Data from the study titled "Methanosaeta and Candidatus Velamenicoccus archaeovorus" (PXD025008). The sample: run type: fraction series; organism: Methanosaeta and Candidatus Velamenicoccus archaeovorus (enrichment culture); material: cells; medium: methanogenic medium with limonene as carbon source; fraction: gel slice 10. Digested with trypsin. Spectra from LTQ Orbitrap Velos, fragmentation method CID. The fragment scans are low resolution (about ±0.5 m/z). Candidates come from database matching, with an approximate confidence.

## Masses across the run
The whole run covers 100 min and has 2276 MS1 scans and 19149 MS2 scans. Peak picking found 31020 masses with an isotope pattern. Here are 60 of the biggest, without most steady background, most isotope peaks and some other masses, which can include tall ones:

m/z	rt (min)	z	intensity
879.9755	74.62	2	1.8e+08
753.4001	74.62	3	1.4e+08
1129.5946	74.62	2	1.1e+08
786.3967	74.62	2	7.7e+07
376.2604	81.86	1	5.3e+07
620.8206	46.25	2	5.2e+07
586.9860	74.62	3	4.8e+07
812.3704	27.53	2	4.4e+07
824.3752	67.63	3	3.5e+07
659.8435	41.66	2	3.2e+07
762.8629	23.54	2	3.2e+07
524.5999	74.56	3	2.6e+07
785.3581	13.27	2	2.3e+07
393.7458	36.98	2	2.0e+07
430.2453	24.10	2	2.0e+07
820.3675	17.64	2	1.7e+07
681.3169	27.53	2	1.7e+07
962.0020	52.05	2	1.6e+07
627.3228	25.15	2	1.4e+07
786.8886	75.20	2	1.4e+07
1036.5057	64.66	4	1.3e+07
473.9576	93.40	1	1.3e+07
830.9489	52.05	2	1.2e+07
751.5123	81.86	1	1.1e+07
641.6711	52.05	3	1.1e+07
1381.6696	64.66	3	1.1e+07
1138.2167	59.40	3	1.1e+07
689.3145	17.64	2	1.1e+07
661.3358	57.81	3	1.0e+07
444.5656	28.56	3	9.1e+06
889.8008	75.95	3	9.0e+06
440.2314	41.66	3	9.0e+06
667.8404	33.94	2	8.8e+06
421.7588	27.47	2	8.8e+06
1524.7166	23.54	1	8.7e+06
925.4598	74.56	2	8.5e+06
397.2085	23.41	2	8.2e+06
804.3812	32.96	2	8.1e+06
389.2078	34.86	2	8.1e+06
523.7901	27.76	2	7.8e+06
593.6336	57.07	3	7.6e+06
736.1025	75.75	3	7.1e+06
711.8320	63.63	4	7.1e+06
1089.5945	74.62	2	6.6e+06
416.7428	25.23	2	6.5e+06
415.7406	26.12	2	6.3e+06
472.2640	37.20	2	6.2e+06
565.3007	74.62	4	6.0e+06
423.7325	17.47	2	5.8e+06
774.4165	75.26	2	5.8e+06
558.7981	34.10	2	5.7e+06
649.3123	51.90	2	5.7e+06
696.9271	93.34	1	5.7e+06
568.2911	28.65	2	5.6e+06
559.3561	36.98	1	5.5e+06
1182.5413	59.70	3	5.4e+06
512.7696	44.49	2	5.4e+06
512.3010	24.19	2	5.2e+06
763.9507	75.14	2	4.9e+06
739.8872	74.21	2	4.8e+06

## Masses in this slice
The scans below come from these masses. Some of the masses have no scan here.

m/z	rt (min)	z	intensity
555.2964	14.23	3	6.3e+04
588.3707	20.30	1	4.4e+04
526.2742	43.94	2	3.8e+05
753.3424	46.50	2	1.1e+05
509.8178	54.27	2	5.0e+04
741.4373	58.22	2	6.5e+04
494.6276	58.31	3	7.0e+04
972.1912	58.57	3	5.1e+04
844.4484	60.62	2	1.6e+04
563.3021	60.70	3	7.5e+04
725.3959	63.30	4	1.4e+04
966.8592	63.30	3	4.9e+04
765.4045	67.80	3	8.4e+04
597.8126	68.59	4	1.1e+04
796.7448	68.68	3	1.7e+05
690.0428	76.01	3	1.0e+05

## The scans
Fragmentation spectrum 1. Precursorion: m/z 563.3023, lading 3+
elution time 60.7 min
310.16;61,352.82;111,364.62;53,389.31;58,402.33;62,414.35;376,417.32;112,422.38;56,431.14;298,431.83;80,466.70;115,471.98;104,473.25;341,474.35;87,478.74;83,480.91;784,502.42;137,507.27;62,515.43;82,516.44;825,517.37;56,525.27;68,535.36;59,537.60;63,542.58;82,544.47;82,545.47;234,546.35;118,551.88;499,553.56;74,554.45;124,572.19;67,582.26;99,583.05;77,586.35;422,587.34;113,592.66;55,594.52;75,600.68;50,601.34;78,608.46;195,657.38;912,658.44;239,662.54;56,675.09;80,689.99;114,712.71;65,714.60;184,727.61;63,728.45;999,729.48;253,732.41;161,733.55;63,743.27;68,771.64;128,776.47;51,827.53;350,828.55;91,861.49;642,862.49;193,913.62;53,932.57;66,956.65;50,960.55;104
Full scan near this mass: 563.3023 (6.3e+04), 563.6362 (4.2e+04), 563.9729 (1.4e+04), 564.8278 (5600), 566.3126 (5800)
Suggested sequence: FLKDDLEVAALYYK (secure, 99%)
Peak assignments: {"y_2": 310.16, "y_3": 473.25, "y_4": 586.35, "y_5": 657.38, "y_6": 728.45, "y_7": 827.53, "y_7++": 414.35, "y_8": 956.65, "y_8++": 478.74, "y_9++": 535.36, "y_12++": 714.60, "b_3": 389.31, "b_6": 732.41, "b_7": 861.49, "b_7++": 431.14, "b_8": 960.55, "b_8++": 480.91, "b_9++": 516.44, "b_10++": 551.88, "b_11++": 608.46, "b_12++": 689.99, "b_13++": 771.64, "b_5-H2O": 601.34, "b_8-H2O++": 471.98, "y_3 13C": 474.35, "y_4 13C": 587.34, "y_5 13C": 658.44, "y_6 13C": 729.48, "b_6 13C": 733.55, "y_7 13C": 828.55, "b_7 13C": 862.49}

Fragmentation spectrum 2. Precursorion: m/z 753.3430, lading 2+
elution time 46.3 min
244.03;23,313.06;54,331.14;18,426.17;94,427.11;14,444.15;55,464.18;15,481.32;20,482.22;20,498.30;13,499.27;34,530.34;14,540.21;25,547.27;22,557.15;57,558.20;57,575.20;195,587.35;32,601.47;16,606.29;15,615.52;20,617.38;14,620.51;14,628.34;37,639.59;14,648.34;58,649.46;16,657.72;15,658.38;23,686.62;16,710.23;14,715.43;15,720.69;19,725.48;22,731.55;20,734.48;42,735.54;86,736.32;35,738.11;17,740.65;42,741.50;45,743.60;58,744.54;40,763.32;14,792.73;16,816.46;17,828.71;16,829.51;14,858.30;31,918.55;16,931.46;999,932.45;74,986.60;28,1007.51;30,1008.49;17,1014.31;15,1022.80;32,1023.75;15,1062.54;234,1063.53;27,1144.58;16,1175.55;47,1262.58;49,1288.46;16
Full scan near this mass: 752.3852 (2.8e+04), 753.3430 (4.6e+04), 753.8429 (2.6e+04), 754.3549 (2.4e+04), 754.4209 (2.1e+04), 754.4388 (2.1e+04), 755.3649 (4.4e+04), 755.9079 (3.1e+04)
Suggested sequence: NESLMPADPAMMAK (secure, 99%)
Peak assignments: {"y_6": 648.34, "y_9": 931.46, "y_10": 1062.54, "y_11": 1175.55, "y_12": 1262.58, "b_2": 244.03, "b_4": 444.15, "b_5": 575.20, "b_8": 858.30, "b_3-H2O": 313.06, "b_4-H2O": 426.17, "b_5-H2O": 557.15, "a_5": 547.27, "y_6 13C": 649.46, "y_9 13C": 932.45, "y_10 13C": 1063.53}

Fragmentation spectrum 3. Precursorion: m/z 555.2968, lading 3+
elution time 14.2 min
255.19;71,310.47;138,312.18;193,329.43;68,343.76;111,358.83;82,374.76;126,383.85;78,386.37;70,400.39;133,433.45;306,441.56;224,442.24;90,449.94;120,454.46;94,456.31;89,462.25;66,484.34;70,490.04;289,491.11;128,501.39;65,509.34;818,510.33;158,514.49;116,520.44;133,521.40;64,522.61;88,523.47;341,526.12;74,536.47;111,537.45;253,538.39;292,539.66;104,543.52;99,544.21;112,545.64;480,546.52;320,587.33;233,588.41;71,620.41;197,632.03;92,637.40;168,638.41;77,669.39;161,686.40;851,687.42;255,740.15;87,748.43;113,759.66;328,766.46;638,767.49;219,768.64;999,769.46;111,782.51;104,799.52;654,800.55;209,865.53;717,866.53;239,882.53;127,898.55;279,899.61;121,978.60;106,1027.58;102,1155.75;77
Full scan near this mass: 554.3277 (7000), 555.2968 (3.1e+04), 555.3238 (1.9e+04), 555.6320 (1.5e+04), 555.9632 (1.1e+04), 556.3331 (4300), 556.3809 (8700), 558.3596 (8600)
Suggested sequence: KGSEGQVIVEQPQHK (secure, 99%)
Peak assignments: {"y_4": 509.34, "y_5": 637.40, "y_6": 766.46, "y_6++": 383.85, "y_7": 865.53, "y_7++": 433.45, "y_8": 978.60, "y_8++": 490.04, "y_9++": 539.66, "y_11++": 632.03, "y_13++": 740.15, "y_14++": 768.64, "b_6": 587.33, "b_7": 686.40, "b_7++": 343.76, "b_8": 799.52, "b_8++": 400.39, "b_9": 898.55, "b_9++": 449.94, "b_10": 1027.58, "b_10++": 514.49, "b_11": 1155.75, "b_14++": 759.66, "y_5-NH3": 620.41, "y_6-H2O": 748.43, "b_5-NH3": 442.24, "b_7-NH3": 669.39, "y_4 13C": 510.33, "b_6 13C": 588.41, "y_5 13C": 638.41, "b_7 13C": 687.42, "y_6 13C": 767.49, "b_8 13C": 800.55, "y_7 13C": 866.53, "b_9 13C": 899.61}

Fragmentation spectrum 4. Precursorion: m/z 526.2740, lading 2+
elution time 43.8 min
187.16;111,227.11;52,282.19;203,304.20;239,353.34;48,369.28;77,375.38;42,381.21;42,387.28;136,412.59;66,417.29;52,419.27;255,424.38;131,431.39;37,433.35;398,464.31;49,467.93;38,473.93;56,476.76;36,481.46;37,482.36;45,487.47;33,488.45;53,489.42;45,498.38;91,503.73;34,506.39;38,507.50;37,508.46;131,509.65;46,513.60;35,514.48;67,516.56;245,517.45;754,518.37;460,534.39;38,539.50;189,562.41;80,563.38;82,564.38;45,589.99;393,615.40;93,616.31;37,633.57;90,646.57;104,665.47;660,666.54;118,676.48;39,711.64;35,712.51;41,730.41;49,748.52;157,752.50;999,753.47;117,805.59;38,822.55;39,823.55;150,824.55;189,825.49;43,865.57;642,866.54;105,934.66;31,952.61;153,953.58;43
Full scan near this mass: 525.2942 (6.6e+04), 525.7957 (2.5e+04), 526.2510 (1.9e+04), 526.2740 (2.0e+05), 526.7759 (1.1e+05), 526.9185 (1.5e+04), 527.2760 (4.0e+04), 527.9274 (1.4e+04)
Suggested sequence: VSLSFVDER (secure, 99%)
Peak assignments: {"y_2": 304.20, "y_3": 419.27, "y_4": 518.37, "y_5": 665.47, "y_6": 752.50, "y_7": 865.57, "y_7++": 433.35, "y_8": 952.61, "b_2": 187.16, "b_4": 387.28, "b_5": 534.39, "b_6": 633.57, "b_7": 748.52, "y_7-H2O++": 424.38, "y_8-H2O": 934.66, "b_3-H2O": 282.19, "b_4-H2O": 369.28, "b_6-H2O": 615.40, "b_7-H2O": 730.41, "a_5": 506.39, "p-H2O++": 517.45, "b_6-H2O 13C": 616.31, "y_5 13C": 666.54, "y_6 13C": 753.47, "y_7 13C": 866.54, "y_8 13C": 953.58}

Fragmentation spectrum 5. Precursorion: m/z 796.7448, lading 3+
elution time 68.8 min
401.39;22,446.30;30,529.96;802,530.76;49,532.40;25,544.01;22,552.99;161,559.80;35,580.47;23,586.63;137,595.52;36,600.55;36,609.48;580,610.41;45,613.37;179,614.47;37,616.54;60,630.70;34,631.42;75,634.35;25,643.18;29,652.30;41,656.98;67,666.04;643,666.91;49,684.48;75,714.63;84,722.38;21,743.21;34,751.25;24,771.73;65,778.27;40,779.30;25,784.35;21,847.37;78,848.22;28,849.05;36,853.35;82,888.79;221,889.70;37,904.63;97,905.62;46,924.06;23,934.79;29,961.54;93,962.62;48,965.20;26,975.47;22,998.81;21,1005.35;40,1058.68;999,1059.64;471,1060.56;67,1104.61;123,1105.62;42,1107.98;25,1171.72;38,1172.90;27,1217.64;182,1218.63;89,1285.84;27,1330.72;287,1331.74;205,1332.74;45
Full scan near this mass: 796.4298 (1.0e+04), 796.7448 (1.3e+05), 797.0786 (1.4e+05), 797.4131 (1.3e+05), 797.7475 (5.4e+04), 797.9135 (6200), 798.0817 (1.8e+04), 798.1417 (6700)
Suggested sequence: EAAERDFDAVIIPGGYAPDILR (secure, 99%)
Peak assignments: {"y_3": 401.39, "y_5": 613.37, "y_6": 684.48, "y_8": 904.63, "y_9": 961.54, "y_10": 1058.68, "y_10++": 529.96, "y_11": 1171.72, "y_11++": 586.63, "b_10": 1104.61, "b_10++": 552.99, "b_11": 1217.64, "b_11++": 609.48, "b_12": 1330.72, "b_12++": 666.04, "b_13++": 714.63, "b_16++": 853.35, "b_17++": 888.79, "y_5 13C": 614.47, "y_8 13C": 905.62, "y_9 13C": 962.62, "y_10 13C": 1059.64, "b_10 13C": 1105.62, "y_11 13C": 1172.90, "b_11 13C": 1218.63, "b_12 13C": 1331.74}

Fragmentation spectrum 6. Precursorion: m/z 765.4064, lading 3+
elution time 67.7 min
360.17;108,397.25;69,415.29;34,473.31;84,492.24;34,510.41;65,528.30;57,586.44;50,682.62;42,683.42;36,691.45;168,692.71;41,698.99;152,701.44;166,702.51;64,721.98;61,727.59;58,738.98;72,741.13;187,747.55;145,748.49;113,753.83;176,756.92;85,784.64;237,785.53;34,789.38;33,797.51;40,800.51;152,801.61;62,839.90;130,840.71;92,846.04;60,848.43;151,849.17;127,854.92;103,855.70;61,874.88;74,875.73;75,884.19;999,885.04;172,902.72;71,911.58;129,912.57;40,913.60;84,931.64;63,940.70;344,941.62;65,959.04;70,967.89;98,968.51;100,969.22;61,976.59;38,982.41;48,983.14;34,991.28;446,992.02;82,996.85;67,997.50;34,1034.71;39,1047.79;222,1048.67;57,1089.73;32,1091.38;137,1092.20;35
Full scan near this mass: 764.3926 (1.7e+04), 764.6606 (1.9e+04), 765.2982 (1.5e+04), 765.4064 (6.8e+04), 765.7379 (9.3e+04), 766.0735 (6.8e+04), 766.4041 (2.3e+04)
Suggested sequence: no peptide assigned

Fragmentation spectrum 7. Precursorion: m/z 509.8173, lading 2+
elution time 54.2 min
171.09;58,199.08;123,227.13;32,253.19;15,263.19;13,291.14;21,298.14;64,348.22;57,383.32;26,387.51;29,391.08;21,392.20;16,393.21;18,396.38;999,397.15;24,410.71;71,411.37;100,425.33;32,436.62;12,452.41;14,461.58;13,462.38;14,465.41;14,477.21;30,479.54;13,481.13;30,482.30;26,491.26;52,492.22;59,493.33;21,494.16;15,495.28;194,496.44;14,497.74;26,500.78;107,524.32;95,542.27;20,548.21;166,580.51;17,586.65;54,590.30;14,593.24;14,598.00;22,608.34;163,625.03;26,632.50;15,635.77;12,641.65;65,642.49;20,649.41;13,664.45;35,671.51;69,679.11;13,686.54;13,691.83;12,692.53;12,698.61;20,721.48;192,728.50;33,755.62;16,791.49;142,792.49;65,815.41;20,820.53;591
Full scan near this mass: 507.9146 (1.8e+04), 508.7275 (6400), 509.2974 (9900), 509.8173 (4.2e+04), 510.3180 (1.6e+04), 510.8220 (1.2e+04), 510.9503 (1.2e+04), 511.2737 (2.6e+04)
Suggested sequence: VVVLLFGSGK (secure, 99%)
Peak assignments: {"y_3": 291.14, "y_4": 348.22, "y_5": 495.28, "y_6": 608.34, "y_7": 721.48, "y_8": 820.53, "b_2": 199.08, "b_3": 298.14, "b_4": 411.37, "b_5": 524.32, "b_6": 671.51, "b_7": 728.50, "b_8": 815.41, "y_5-H2O": 477.21, "a_2": 171.09, "a_4": 383.32, "p-H2O++": 500.78, "y_5 13C": 496.44}

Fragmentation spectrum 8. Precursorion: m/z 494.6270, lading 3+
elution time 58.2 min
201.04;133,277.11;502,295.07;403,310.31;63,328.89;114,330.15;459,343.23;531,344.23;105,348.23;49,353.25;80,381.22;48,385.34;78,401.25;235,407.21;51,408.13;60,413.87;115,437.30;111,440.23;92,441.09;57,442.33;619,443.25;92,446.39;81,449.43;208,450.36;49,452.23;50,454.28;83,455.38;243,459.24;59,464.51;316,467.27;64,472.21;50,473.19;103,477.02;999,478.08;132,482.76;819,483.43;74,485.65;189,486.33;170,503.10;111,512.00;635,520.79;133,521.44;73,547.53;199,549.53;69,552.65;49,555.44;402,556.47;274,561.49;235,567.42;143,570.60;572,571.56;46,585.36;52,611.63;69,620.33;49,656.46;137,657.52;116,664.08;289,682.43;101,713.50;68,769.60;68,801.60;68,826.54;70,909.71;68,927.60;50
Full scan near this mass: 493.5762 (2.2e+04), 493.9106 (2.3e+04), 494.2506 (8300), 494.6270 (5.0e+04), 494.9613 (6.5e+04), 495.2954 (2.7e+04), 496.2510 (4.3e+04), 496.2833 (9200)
Suggested sequence: ELQTIQLTLVPAR (secure, 99%)
Peak assignments: {"y_3": 343.23, "y_4": 442.33, "y_5": 555.44, "y_6": 656.46, "y_6++": 328.89, "y_7": 769.60, "y_7++": 385.34, "y_8++": 449.43, "y_11++": 620.33, "b_4": 472.21, "b_5": 585.36, "b_6": 713.50, "b_7": 826.54, "b_7++": 413.87, "b_8": 927.60, "b_8++": 464.51, "b_9++": 520.79, "b_10++": 570.60, "y_10-H2O++": 547.53, "b_3-H2O": 353.25, "b_4-H2O": 454.28, "b_5-H2O": 567.42, "b_6-H2O++": 348.23, "b_9-H2O++": 512.00, "b_10-H2O++": 561.49, "b_8-H2O++ or b_4-NH3": 455.38, "y_4 13C": 443.25}

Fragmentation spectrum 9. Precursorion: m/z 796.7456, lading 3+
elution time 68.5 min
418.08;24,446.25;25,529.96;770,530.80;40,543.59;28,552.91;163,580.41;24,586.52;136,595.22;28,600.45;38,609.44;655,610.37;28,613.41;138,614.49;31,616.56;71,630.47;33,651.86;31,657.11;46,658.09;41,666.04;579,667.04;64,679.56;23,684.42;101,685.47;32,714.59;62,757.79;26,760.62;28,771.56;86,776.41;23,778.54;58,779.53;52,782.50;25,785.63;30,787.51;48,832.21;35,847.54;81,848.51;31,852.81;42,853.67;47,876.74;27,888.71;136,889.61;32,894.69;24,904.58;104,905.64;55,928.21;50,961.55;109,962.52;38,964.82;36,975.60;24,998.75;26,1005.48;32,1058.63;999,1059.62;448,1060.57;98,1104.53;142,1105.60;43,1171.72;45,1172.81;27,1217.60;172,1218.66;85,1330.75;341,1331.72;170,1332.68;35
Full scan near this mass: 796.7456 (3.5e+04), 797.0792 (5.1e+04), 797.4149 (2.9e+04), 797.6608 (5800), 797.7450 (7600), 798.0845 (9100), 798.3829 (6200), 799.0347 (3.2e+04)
The same precursor as scan 5 and at about the same time. Recurring here: scan 5's y_5, y_6, y_8, y_9, y_10, y_10++, y_11 and y_11++.
Suggested sequence: EAAERDFDAVIIPGGYAPDILR (probable, 90%)
Peak assignments: {"y_5": 613.41, "y_6": 684.42, "y_7": 847.54, "y_8": 904.58, "y_9": 961.55, "y_10": 1058.63, "y_10++": 529.96, "y_11": 1171.72, "y_11++": 586.52, "y_15++": 785.63, "b_9": 1005.48, "b_10": 1104.53, "b_10++": 552.91, "b_11": 1217.60, "b_11++": 609.44, "b_12": 1330.75, "b_12++": 666.04, "b_13++": 714.59, "b_15++": 771.56, "b_17++": 888.71, "y_5 13C": 614.49, "y_6 13C": 685.47, "y_7 13C": 848.51, "y_8 13C": 905.64, "y_9 13C": 962.52, "y_10 13C": 1059.62, "b_10 13C": 1105.60, "y_11 13C": 1172.81, "b_11 13C": 1218.66, "b_12 13C": 1331.72}

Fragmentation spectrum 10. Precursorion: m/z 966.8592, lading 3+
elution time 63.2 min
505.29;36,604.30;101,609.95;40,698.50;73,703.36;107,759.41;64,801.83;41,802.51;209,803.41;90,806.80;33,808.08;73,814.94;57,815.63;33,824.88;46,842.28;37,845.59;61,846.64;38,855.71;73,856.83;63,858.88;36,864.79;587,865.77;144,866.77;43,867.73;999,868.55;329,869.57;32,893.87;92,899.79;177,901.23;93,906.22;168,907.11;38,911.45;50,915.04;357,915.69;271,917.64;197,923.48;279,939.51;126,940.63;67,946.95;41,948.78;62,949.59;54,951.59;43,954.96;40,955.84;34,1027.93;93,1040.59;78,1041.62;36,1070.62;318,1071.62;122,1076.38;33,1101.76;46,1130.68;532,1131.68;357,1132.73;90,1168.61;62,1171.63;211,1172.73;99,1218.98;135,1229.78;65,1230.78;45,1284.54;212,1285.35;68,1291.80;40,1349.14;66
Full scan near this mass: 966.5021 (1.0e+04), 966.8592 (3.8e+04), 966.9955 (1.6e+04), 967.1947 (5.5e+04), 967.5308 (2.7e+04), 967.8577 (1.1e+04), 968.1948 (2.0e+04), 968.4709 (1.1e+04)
Suggested sequence: RIVTEVPGVVSVTYNITPKPPSTMEAI (probable, 90%)
Peak assignments: {"y_8": 845.59, "y_10": 1070.62, "y_11": 1171.63, "b_6": 698.50, "b_9": 951.59, "b_15++": 808.08, "b_16++": 864.79, "b_17++": 915.04, "b_19++": 1027.93, "b_20++": 1076.38, "b_23++": 1218.98, "b_25+++": 899.79, "b_17-H2O++": 906.22, "b_26+++ or a_9": 923.48, "y_12 or b_24++": 1284.54, "y_8 13C": 846.64, "y_10 13C": 1071.62, "y_11 13C": 1172.73}

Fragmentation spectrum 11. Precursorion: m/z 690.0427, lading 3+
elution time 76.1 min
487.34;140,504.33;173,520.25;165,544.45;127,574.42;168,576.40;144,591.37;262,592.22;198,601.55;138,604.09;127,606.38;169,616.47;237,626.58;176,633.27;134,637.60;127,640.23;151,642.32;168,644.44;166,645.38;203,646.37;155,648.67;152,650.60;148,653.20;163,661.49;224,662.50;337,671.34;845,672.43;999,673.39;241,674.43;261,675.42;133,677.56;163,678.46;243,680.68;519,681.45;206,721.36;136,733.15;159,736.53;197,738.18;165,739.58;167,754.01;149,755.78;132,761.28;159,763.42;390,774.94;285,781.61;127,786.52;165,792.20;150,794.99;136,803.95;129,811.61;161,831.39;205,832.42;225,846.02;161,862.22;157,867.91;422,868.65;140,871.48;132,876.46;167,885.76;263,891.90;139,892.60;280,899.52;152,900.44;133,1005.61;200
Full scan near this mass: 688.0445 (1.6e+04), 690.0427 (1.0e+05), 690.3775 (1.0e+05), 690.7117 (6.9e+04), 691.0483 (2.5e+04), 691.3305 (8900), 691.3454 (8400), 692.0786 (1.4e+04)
Suggested sequence: GYLWAVPYIIEGDAIFLK (probable, 90%)
Peak assignments: {"y_7": 763.42, "y_8": 892.60, "y_9": 1005.61, "y_15++": 867.91, "b_6-H2O": 672.43, "b_4 or y_4": 520.25, "y_5 or b_5": 591.37, "y_13++ or b_13++": 739.58, "y_14++ or b_14++": 774.94, "b_6-H2O 13C": 673.39}

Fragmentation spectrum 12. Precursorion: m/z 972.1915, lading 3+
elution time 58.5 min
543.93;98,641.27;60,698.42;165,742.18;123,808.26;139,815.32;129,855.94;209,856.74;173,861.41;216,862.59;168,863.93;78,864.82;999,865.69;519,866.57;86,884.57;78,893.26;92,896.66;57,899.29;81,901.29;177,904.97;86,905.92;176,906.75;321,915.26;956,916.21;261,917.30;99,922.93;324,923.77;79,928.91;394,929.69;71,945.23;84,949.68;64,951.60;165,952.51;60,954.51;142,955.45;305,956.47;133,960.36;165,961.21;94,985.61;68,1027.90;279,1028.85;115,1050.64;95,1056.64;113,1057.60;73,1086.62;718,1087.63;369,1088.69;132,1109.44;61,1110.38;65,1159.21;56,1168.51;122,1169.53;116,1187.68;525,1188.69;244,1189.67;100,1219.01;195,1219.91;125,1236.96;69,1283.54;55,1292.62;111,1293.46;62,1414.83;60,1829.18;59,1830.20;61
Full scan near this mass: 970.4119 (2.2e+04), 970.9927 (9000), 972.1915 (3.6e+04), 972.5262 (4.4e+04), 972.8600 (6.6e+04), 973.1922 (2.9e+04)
Relative to scan 10, this peptide measures about 16.00 Da heavier. The peaks in common include that scan's b_6, b_9, b_15++, b_16++, b_17++, b_19++ and b_23++. Moved by the same mass, divided by the ion's charge: that scan's b_25+++ to 904.97, y_8 to 861.41, y_10 to 1086.62, y_11 to 1187.68.
Suggested sequence: RIVTEVPGVVSVTYNITPKPPSTM[+15.9949]EAI (probable, 90%)
Peak assignments: {"y_8": 861.41, "y_10": 1086.62, "y_10++": 543.93, "y_11": 1187.68, "y_13": 1414.83, "y_21++": 1109.44, "b_6": 698.42, "b_9": 951.60, "b_10": 1050.64, "b_12": 1236.96, "b_15++": 808.26, "b_16++": 864.82, "b_17": 1829.18, "b_17++": 915.26, "b_19++": 1027.90, "b_22++": 1168.51, "b_23++": 1219.01, "b_24++": 1292.62, "b_25+++": 904.97, "b_26+++": 928.91, "b_14-H2O++": 742.18, "b_18-H2O++": 954.51, "b_9 13C": 952.51, "y_10 13C": 1087.63, "y_11 13C": 1188.69, "b_17 13C": 1830.20}

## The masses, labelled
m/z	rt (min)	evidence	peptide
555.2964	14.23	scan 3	KGSEGQVIVEQPQHK
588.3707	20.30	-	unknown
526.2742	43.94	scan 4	VSLSFVDER
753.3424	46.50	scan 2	NESLMPADPAMMAK
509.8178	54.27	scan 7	VVVLLFGSGK
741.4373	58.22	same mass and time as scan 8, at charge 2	ELQTIQLTLVPAR
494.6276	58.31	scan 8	ELQTIQLTLVPAR
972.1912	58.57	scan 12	RIVTEVPGVVSVTYNITPKPPSTM[+15.9949]EAI
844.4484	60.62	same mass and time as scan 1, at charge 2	FLKDDLEVAALYYK
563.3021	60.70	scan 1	FLKDDLEVAALYYK
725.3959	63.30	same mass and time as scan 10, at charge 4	RIVTEVPGVVSVTYNITPKPPSTMEAI
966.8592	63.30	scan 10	RIVTEVPGVVSVTYNITPKPPSTMEAI
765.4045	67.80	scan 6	unknown
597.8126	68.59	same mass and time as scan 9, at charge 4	EAAERDFDAVIIPGGYAPDILR
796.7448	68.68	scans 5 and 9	EAAERDFDAVIIPGGYAPDILR
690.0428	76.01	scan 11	GYLWAVPYIIEGDAIFLK